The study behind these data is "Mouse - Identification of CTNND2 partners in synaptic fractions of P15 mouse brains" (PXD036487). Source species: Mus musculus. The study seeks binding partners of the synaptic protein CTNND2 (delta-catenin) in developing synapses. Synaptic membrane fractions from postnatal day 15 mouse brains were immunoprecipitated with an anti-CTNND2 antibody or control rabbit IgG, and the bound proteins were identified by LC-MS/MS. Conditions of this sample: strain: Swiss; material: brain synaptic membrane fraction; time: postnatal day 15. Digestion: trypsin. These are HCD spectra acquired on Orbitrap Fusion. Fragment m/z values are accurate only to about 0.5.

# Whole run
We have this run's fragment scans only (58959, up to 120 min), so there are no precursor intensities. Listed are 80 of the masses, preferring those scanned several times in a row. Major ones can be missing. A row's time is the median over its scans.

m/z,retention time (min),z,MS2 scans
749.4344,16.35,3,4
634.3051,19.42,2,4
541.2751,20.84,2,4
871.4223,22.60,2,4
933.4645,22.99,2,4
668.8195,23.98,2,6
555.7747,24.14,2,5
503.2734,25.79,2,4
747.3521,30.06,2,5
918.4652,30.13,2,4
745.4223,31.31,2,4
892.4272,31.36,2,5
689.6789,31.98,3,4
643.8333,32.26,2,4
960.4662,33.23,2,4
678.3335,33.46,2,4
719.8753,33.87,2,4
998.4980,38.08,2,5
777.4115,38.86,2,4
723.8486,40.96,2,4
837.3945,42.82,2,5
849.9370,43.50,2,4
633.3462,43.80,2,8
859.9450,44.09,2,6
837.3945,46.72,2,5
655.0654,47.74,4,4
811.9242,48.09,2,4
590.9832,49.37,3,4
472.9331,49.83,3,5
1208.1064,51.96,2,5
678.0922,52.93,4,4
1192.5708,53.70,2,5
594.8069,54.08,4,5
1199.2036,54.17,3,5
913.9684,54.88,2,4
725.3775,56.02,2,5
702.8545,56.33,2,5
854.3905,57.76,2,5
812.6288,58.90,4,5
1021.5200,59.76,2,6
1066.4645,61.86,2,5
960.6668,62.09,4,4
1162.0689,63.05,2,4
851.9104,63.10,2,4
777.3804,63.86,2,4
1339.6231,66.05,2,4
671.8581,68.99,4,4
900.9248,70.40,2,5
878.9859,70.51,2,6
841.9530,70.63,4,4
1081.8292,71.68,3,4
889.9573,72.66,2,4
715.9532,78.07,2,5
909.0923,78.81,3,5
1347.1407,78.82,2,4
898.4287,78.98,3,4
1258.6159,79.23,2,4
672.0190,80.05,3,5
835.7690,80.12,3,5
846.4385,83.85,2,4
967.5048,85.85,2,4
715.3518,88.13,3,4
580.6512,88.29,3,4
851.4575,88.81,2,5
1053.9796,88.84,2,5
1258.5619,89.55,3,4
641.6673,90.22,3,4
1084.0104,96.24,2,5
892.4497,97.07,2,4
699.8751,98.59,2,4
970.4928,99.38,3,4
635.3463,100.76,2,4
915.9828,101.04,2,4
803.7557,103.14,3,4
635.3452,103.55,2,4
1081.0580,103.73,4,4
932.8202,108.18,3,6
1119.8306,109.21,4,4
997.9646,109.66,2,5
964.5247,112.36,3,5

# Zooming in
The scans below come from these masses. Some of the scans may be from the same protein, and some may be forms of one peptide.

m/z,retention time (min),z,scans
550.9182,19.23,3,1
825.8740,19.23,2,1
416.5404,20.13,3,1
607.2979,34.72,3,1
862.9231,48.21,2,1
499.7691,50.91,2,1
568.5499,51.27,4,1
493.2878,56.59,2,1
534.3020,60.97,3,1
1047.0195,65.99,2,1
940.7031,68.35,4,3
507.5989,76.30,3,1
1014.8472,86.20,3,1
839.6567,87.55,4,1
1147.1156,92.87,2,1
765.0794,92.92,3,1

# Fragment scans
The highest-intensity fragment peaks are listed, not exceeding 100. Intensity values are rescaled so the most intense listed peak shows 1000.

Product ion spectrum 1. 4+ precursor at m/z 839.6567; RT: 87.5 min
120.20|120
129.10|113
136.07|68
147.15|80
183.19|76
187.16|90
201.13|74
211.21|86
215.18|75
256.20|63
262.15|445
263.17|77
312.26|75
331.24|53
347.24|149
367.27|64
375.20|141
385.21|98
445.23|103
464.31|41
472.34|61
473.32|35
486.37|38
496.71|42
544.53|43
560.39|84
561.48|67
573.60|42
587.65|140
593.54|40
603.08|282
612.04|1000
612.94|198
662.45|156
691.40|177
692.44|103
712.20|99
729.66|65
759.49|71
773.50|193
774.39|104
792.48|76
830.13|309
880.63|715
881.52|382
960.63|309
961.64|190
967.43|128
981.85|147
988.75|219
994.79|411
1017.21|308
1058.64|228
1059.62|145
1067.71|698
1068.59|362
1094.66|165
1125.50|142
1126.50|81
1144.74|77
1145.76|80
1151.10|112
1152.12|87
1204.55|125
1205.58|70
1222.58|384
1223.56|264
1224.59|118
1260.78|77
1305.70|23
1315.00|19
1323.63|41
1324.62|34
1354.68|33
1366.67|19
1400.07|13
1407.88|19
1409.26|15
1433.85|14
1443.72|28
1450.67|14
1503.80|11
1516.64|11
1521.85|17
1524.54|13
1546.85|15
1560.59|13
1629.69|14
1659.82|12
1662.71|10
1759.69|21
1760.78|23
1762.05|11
Peak annotations:
ion	m/z
y1	147.15
y3	331.24
y4	445.23
y5	560.39
y6	691.40
y8	967.43
y10	1125.50
y11	1222.58
y11^2	612.04
y12	1323.63
y12^2	662.45
y26^3	994.79
b3	262.15
b4	375.20
b5	472.34
b17^2	960.63
b18^2	1017.21
b19^2	1067.71
b19^3	712.20
y1-H2O	129.10
y2-NH3	201.13
y11-H2O	1204.55
y12-H2O	1305.70
b19-H2O^2	1058.64
a4	347.24
imm(F)	120.20
y6+i	692.44
y10+i	1126.50
y11+i	1223.56
y12+i	1324.62
First choice: GGFLPPEEIKERFDSNCITPGTEFMDNLAK - secure

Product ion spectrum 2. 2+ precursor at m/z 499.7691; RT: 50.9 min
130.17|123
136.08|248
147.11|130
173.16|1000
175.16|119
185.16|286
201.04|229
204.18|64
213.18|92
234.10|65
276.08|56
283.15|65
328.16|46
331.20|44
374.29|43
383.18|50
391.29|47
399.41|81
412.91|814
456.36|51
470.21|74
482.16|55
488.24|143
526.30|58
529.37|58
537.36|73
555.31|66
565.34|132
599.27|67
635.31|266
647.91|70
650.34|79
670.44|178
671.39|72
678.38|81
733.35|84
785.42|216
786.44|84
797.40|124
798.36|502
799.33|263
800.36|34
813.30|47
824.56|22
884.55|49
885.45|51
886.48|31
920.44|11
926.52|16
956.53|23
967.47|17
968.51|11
Peak annotations:
ion	m/z
y1	147.11
y2	204.18
y4	374.29
y5	488.24
y6	635.31
y7	798.36
y8^2	456.36
b2	201.04
y5-H2O	470.21
a2	173.16
imm(Y)	136.08
y7+i	799.33
First choice: SLYFNGLGK - secure

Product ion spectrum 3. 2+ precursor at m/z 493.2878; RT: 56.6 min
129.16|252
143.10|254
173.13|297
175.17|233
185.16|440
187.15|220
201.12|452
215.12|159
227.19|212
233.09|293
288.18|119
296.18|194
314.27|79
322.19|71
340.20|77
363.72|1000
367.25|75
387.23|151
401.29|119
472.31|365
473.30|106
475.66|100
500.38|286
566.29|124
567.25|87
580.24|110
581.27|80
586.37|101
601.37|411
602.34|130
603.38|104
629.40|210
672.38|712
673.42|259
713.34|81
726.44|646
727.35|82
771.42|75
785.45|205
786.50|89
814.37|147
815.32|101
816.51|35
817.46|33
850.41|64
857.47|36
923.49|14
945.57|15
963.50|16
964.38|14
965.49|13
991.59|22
Peak annotations:
ion	m/z
y1	175.17
y2	288.18
y3	401.29
y4	472.31
y5	601.37
y6	672.38
y7	785.45
b2	201.12
b3	314.27
b3-H2O	296.18
b4-H2O	367.25
a2	173.13
y4+i	473.30
y5+i	602.34
y6+i	673.42
y7+i	786.50
First choice: EAIAEALLR - secure

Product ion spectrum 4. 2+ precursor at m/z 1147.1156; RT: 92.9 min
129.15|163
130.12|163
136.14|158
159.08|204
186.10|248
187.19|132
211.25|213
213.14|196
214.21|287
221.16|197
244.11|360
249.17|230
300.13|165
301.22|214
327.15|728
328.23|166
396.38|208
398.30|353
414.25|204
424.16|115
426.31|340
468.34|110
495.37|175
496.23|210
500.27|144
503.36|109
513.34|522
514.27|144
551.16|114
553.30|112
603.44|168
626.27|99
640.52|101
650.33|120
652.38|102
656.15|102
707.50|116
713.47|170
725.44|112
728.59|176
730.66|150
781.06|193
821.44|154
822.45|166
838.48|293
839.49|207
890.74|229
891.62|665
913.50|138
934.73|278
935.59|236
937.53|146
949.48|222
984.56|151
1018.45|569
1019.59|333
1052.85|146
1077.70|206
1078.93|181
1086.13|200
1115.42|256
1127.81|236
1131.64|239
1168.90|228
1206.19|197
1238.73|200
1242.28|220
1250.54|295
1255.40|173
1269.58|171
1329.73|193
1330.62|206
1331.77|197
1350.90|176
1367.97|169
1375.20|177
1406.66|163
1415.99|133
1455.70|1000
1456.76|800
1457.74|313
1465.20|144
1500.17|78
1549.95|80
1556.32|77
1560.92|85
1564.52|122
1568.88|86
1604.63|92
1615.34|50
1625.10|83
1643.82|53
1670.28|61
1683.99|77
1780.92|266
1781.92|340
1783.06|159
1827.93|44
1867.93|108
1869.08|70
Peak annotations:
ion	m/z
y2	244.11
y4	500.27
y6	713.47
y9	1018.45
y10	1131.64
y13	1455.70
y13^2	728.59
y14	1568.88
y15	1683.99
y16	1780.92
y17	1867.93
y17^2	934.73
b2	213.14
b3	327.15
b4	426.31
b5	513.34
b7	725.44
b8	838.48
y1-H2O	129.15
y1-NH3	130.12
y8-H2O	913.50
b5-H2O	495.37
b5-NH3	496.23
b7-H2O	707.50
b8-NH3	821.44
a4	398.30
b5+i	514.27
y9+i	1019.59
y13+i	1456.76
y16+i	1781.92
y17+i	1869.08
First choice: LVNVSPDLPNLISSMNVQQPK - secure

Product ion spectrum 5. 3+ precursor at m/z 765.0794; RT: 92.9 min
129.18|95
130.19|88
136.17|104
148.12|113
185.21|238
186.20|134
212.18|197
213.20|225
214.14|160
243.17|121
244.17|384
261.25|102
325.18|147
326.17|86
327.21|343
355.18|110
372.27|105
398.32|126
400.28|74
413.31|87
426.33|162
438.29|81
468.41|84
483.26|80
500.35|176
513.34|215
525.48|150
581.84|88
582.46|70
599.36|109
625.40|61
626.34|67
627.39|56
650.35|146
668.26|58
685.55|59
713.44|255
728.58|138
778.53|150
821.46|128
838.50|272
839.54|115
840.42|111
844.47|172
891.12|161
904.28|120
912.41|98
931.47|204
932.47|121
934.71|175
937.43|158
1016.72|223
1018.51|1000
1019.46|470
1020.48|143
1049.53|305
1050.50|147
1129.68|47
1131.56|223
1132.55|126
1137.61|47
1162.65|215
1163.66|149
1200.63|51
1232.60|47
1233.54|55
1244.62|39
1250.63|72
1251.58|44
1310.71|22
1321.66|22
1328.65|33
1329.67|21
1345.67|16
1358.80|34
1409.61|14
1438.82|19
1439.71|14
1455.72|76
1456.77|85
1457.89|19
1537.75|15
Same neutral mass as scan 4, at another charge and at about the same time. Recurring here: that scan's y2, y4, y6, y9, y10, y13, y13^2 and y17^2.
Peak annotations:
ion	m/z
y2	244.17
y3	372.27
y4	500.35
y5	599.36
y6	713.44
y7	844.47
y8	931.47
y9	1018.51
y10	1131.56
y11	1244.62
y12	1358.80
y13	1455.72
y13^2	728.58
y16^2	891.12
y17^2	934.71
b2	213.20
b3	327.21
b4	426.33
b5	513.34
b8	838.50
b9^2	468.41
b10	1049.53
b10^2	525.48
b11	1162.65
b11^2	581.84
y1-H2O	129.18
y3-NH3	355.18
y4-NH3	483.26
b8-NH3	821.46
b19-H2O^2	1016.72
a2	185.21
a4	398.32
b8+i	839.54
y8+i	932.47
y9+i	1019.46
b10+i	1050.50
y10+i	1132.55
b11+i	1163.66
y13+i	1456.77
First choice: LVNVSPDLPNLISSMNVQQPK - secure

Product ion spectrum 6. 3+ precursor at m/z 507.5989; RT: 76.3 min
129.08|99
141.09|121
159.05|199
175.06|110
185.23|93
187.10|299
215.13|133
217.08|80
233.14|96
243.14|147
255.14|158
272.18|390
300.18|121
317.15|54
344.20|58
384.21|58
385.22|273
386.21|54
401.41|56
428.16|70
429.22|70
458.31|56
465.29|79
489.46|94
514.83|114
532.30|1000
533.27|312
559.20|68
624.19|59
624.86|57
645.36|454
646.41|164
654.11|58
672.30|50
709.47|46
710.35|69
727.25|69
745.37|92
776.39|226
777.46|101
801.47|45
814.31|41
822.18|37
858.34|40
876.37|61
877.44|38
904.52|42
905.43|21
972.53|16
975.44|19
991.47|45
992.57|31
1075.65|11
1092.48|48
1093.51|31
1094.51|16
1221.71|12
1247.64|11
Peak annotations:
ion	m/z
y1	175.06
y2	272.18
y3	385.22
y4	532.30
y5	645.36
y6	776.39
y7	904.52
y8	991.47
y9	1092.48
y10	1221.71
b2	187.10
b3	300.18
b4	429.22
b4^2	215.13
b7	745.37
b8	876.37
y2-NH3	255.14
b7-H2O	727.25
b8-H2O	858.34
a2	159.05
y3+i	386.21
y4+i	533.27
y5+i	646.41
y6+i	777.46
b8+i	877.44
y7+i	905.43
y8+i	992.57
y9+i	1093.51
First choice: GELETSQMLFIPR - secure

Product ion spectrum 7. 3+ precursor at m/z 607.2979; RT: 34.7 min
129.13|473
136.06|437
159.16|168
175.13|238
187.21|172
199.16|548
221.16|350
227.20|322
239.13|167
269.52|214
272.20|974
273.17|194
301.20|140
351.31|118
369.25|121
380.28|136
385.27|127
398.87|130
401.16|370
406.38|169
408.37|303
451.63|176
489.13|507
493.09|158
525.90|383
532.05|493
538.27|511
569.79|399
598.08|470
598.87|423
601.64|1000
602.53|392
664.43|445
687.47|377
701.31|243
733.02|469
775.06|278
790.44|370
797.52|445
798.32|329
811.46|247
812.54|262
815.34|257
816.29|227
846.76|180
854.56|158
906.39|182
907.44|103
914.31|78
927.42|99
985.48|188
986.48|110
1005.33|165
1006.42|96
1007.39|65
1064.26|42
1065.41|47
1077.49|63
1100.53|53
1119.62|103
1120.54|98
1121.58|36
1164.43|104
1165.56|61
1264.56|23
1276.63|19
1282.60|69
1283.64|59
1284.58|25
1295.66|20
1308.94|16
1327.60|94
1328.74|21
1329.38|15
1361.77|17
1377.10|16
Peak annotations:
ion	m/z
y1	175.13
y2	272.20
y3	401.16
y4	538.27
y5	701.31
y5^2	351.31
y6	815.34
y6^2	408.37
y7	914.31
y8	1077.49
y9	1164.43
y10	1327.60
y10^2	664.43
y11^2	733.02
y11^3	489.13
y12^2	797.52
y12^3	532.05
y13^3	569.79
b2	227.20
b4	493.09
b7	906.39
b8	1005.33
b9	1119.62
b10	1282.60
b12^2	775.06
b10-H2O	1264.56
a2	199.16
precursor-H2O^3	601.64
imm(Y)	136.06
b7+i	907.44
b8+i	1006.42
y9+i	1165.56
b10+i	1283.64
y10+i	1328.74
First choice: LLEHYSYVNYHEPR - secure

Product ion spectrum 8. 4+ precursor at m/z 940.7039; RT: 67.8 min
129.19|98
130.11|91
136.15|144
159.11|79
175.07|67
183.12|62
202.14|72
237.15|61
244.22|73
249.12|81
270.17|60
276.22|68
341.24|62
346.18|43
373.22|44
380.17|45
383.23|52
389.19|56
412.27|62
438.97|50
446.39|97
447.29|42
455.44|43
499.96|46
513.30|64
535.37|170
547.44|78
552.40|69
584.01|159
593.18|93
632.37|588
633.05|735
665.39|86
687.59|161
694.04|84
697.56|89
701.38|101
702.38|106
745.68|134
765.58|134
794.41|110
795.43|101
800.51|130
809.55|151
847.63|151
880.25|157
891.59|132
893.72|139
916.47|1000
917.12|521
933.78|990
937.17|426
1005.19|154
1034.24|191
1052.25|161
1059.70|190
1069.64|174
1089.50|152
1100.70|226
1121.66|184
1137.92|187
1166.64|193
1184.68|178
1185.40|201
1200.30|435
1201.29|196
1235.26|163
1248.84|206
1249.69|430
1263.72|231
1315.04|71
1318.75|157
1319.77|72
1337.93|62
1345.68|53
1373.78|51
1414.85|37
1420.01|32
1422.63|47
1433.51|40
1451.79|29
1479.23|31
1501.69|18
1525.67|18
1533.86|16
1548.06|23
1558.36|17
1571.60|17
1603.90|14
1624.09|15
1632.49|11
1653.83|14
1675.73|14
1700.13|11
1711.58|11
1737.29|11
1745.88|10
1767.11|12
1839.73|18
Peak annotations: no ion series assigned
First choice: no peptide assigned

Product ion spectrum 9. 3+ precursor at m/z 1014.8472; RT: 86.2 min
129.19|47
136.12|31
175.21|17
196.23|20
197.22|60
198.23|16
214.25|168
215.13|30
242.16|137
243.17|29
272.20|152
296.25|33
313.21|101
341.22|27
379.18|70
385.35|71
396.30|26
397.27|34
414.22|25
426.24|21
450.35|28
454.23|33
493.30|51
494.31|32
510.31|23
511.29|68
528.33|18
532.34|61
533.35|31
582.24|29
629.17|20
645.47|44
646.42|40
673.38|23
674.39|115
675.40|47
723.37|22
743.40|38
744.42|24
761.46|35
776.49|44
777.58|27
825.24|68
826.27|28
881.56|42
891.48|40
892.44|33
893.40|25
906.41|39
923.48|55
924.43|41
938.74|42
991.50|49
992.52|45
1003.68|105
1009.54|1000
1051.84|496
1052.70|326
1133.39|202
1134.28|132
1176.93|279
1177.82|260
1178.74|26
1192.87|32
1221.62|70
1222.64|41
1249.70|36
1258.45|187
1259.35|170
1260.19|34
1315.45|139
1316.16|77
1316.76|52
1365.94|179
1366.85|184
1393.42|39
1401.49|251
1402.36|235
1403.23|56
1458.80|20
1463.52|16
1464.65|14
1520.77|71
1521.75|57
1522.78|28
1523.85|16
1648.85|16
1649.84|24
Relative to scan 6, the neutral mass is about 1521.74 Da heavier. The peaks in common include that scan's y1, y2, y3, y4, y5, y6, y8 and y10.
Peak annotations:
ion	m/z
y1	175.21
y2	272.20
y3	385.35
y4	532.34
y5	645.47
y6	776.49
y8	991.50
y10	1221.62
y13	1520.77
y14	1648.85
y15^2	881.56
y16^2	938.74
y18^2	1051.84
y19^2	1133.39
y20^2	1176.93
y21^2	1258.45
y22^2	1315.45
y23^2	1365.94
y24^2	1401.49
b2	242.16
b3	313.21
b4	414.22
b5	528.33
y11-H2O	1316.76
b3-NH3	296.25
b4-H2O	396.30
b4-NH3	397.27
b5-H2O	510.31
b5-NH3	511.29
b6-H2O	673.38
b6-NH3	674.39
b8-H2O	923.48
a2	214.25
imm(Y)	136.12
b6-NH3+i	675.40
y6+i	777.58
y10+i	1222.64
y13+i	1521.75
First choice: QLATNYSYPENIKGELETSQMLFIPR - secure

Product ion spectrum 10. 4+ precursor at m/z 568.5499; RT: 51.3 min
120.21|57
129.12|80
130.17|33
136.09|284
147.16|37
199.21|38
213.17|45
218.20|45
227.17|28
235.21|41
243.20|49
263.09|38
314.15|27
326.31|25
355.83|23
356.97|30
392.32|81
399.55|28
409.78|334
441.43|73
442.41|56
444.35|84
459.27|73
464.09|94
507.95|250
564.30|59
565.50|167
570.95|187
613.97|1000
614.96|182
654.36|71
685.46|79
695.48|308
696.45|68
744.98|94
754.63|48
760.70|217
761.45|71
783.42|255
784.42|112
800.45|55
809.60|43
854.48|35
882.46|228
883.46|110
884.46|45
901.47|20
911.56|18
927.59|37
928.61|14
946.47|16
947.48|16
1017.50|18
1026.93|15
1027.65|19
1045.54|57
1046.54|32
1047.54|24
Peak annotations:
ion	m/z
y7	901.47
y8^2	507.95
y9^2	565.50
y10^2	613.97
y10^3	409.78
y11^2	695.48
y11^3	464.09
y12^2	744.98
y13^2	809.60
b6	654.36
b7	783.42
b7^2	392.32
b8	882.46
b9	1045.54
y2-NH3	314.15
imm(Y)	136.09
b7+i	784.42
b8+i	883.46
b9+i	1046.54
First choice: LRAALEEVYPDLTPEENRR - secure

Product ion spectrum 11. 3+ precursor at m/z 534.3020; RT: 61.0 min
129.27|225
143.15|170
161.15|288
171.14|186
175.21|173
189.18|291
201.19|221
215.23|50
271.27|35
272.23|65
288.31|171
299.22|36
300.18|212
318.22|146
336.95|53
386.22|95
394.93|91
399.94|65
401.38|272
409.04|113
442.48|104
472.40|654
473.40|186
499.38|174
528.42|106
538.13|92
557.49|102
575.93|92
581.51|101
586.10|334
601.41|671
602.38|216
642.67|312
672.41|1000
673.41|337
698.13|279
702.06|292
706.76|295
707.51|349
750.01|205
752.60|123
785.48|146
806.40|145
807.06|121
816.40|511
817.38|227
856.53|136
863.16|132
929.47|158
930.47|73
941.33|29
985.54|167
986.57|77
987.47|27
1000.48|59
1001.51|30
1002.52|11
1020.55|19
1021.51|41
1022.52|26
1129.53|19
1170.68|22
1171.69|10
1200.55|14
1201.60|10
Relative to scan 3, this peptide measures about 615.32 Da heavier. Recurring here: scan 3's y1, y2, y3, y4, y5, y6 and y7. Moved by the same mass: scan 3's b2 to 816.40 (b8 here), b3 to 929.47 (b9 here).
Peak annotations:
ion	m/z
y1	175.21
y2	288.31
y3	401.38
y3^2	201.19
y4	472.40
y5	601.41
y6	672.41
y6^2	336.95
y7	785.48
y8	856.53
y9	985.54
y10^2	557.49
y11	1170.68
y11^2	586.10
y12^2	642.67
b2	189.18
b3	318.22
b8	816.40
b8^2	409.04
b9	929.47
b10	1000.48
y2-NH3	271.27
y13-H2O^2	698.13
b2-H2O	171.14
b3-H2O	300.18
b8-H2O^2	399.94
a2	161.15
precursor-H2O^3	528.42
y4+i	473.40
y5+i	602.38
y6+i	673.41
b8+i	817.38
b9+i	930.47
y9+i	986.57
b10+i	1001.51
y11+i	1171.69
First choice: STELGKEAIAEALLR - secure

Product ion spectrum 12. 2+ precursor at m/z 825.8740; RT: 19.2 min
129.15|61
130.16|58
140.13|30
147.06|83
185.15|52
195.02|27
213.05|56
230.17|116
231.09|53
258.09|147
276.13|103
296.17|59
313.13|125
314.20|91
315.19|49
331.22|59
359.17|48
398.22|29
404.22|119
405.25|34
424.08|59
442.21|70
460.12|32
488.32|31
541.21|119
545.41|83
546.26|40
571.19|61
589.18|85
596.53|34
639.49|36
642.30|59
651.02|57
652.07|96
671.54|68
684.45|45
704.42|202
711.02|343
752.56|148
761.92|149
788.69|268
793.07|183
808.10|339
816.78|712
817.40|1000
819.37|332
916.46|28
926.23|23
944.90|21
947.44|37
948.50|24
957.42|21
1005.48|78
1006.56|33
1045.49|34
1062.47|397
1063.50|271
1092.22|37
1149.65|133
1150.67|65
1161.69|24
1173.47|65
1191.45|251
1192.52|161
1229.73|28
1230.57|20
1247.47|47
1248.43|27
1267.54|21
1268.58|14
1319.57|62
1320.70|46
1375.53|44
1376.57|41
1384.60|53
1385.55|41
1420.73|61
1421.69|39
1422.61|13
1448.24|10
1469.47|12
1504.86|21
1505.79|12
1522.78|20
Peak annotations:
ion	m/z
y1	147.06
y2	276.13
y3	404.22
y4	541.21
y5	704.42
y6	819.37
y7	1005.48
y8	1062.47
y9	1191.45
y10	1319.57
y11	1420.73
y11^2	711.02
b2	231.09
b4	460.12
b5	589.18
b8	947.44
b10	1247.47
b11	1375.53
y1-H2O	129.15
y2-H2O	258.09
y8-NH3	1045.49
y9-H2O	1173.47
b2-H2O	213.05
b4-H2O	442.21
b5-H2O	571.19
precursor-H2O^2	816.78
y3+i	405.25
b8+i	948.50
y7+i	1006.56
y8+i	1063.50
y9+i	1192.52
b10+i	1248.43
y10+i	1320.70
b11+i	1376.57
y11+i	1421.69
First choice: ETTQEGWDYHKEK - secure

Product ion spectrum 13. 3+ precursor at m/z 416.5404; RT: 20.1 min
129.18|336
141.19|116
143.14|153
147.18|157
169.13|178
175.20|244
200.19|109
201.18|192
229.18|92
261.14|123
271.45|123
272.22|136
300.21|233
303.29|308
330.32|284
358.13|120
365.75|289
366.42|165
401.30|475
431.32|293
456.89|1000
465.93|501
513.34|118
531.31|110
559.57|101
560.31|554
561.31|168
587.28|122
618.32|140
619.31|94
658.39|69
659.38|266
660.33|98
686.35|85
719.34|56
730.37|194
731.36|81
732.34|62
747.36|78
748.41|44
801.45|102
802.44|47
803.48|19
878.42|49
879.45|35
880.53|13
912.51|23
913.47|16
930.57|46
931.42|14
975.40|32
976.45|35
Peak annotations:
ion	m/z
y1	175.20
y2	303.29
y3	431.32
y4	560.31
y5	659.38
y5^2	330.32
y6	730.37
y6^2	365.75
y7	801.45
y7^2	401.30
y8	930.57
y8^2	465.93
y9^2	531.31
y8-H2O	912.51
y8-H2O^2	456.89
b2-H2O	169.13
b3-H2O	300.21
y4+i	561.31
y5+i	660.33
y6+i	731.36
y7+i	802.44
y8-H2O+i	913.47
y8+i	931.42
First choice: EGMEAAVEKQR - secure

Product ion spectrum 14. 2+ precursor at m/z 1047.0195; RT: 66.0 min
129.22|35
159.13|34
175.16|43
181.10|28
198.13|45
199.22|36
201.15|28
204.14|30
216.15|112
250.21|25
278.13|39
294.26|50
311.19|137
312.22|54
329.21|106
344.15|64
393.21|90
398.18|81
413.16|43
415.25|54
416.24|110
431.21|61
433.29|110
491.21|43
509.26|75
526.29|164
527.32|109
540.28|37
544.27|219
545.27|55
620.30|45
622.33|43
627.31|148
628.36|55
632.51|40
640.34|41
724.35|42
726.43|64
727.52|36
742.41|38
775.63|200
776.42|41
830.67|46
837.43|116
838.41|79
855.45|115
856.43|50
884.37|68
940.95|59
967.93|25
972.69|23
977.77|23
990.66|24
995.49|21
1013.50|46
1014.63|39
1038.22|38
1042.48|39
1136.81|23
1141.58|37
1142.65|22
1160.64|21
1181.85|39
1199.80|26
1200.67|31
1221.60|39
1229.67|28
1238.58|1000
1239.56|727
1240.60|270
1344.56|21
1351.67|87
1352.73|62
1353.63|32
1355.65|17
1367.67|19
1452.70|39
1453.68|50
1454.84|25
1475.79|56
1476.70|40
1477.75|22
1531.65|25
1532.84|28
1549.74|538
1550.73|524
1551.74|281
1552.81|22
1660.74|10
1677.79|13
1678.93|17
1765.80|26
Peak annotations:
ion	m/z
y1	175.16
y3	393.21
y4	540.28
y5	627.31
y6	726.43
y8	884.37
y9	1013.50
y10	1141.58
y11	1238.58
y12	1351.67
y13	1452.70
y14	1549.74
y14^2	775.63
y15	1677.79
y18^2	990.66
b2	201.15
b3	329.21
b4	416.24
b5	544.27
b7	742.41
b8	855.45
b13	1367.67
y9-H2O	995.49
y11-NH3	1221.60
y14-NH3	1532.84
y15-NH3	1660.74
b3-H2O	311.19
b4-H2O	398.18
b5-H2O	526.29
b7-H2O	724.35
b8-H2O	837.43
b5+i	545.27
y5+i	628.36
y6+i	727.52
b8+i	856.43
y10+i	1142.65
y11+i	1239.56
y12+i	1352.73
y14+i	1550.73
First choice: LSQSQPTLPQESAVSFSMR - secure

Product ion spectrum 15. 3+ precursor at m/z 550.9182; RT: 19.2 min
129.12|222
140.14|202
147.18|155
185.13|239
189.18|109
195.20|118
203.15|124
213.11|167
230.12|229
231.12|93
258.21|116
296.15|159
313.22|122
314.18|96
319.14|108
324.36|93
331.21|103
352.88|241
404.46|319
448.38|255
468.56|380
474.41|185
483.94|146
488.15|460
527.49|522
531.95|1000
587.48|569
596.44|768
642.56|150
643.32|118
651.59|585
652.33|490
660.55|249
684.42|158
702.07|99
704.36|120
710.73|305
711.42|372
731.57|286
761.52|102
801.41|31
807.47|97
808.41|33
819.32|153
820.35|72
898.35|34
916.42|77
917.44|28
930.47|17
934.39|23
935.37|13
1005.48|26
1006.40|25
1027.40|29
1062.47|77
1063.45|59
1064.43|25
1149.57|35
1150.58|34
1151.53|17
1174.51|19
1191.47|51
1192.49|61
The same neutral mass as scan 12, at another charge and at about the same time. Recurring here: that scan's y1, y3, y5, y6, y7, y8, y9 and y11^2.
Peak annotations:
ion	m/z
y1	147.18
y3	404.46
y5	704.36
y5^2	352.88
y6	819.32
y7	1005.48
y8	1062.47
y8^2	531.95
y9	1191.47
y9^2	596.44
y10^2	660.55
y11^2	710.73
y12^2	761.52
y1-H2O	129.12
y2-H2O	258.21
y6-H2O	801.41
y9-H2O^2	587.48
y10-H2O^2	651.59
y11-H2O^2	702.07
b2-H2O	213.11
a2	203.15
b8^2 or y11^3	474.41
y6+i	820.35
y8+i	1063.45
First choice: ETTQEGWDYHKEK - secure

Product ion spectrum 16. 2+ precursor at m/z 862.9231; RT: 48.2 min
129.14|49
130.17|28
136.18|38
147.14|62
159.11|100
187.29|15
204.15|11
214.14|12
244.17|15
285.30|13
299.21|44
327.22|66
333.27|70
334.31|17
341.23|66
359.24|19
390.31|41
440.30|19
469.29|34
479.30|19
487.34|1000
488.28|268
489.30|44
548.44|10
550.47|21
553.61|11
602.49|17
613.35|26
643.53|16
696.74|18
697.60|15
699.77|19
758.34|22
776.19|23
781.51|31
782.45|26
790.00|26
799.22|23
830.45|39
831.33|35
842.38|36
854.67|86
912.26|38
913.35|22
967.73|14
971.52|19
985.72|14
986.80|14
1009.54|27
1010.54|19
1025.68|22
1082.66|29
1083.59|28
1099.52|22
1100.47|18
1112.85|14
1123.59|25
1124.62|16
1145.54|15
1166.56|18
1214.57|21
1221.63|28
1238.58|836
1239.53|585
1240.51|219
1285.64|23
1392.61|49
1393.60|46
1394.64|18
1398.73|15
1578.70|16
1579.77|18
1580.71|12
Peak annotations:
ion	m/z
y1	147.14
y2	333.27
y3	390.31
y4	487.34
y7	830.45
y9	1099.52
y9^2	550.47
y10	1214.57
y11	1285.64
b2	327.22
b3	440.30
b6	782.45
b8	1009.54
b9	1123.59
b10	1238.58
b12	1392.61
b13^2	790.00
y1-H2O	129.14
y4-H2O	469.29
y9-NH3	1082.66
b10-NH3	1221.63
a2	299.21
imm(W)	159.11
y4+i	488.28
b8+i	1010.54
y9+i	1100.47
b9+i	1124.62
b10+i	1239.53
b12+i	1393.60
First choice: YYIADRLNNDPGWK - secure

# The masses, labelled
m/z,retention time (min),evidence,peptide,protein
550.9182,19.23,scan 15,ETTQEGWDYHKEK,Sphkap
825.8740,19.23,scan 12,ETTQEGWDYHKEK,Sphkap
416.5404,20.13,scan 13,EGMEAAVEKQR,Xrn2
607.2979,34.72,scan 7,LLEHYSYVNYHEPR,Reln
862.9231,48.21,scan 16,YYIADRLNNDPGWK,Xrn2
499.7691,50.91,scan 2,SLYFNGLGK,Reln
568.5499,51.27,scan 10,LRAALEEVYPDLTPEENRR,Xrn2
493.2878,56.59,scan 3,EAIAEALLR,Sphkap
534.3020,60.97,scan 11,STELGKEAIAEALLR,Sphkap
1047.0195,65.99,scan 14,LSQSQPTLPQESAVSFSMR,Sphkap
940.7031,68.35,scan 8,unlabelled,-
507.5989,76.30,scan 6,GELETSQMLFIPR,Sphkap
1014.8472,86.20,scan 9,QLATNYSYPENIKGELETSQMLFIPR,Sphkap
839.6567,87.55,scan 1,GGFLPPEEIKERFDSNCITPGTEFMDNLAK,Xrn2
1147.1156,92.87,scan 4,LVNVSPDLPNLISSMNVQQPK,Sphkap
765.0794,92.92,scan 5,LVNVSPDLPNLISSMNVQQPK,Sphkap

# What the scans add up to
- Scans 1, 10, 13 and 16: 4 peptides of 5'-3' exoribonuclease 2 (Xrn2, Q9DBR1). These scans cover residues 124-134, 143-172, 176-189 and 658-676 of its 951 residues.
- Scans 2 and 7: 2 peptides of Reelin (Reln, Q60841). These scans cover residues 810-823 and 1483-1491 of its 3461 residues.
- Scans 3, 4, 5, 6, 9, 11, 12, 14 and 15: 7 peptides of A-kinase anchor protein SPHKAP (Sphkap, Q6NSW3). These scans cover residues 102-122, 249-261, 315-340, 404-422 and 607-621 of its 1687 residues.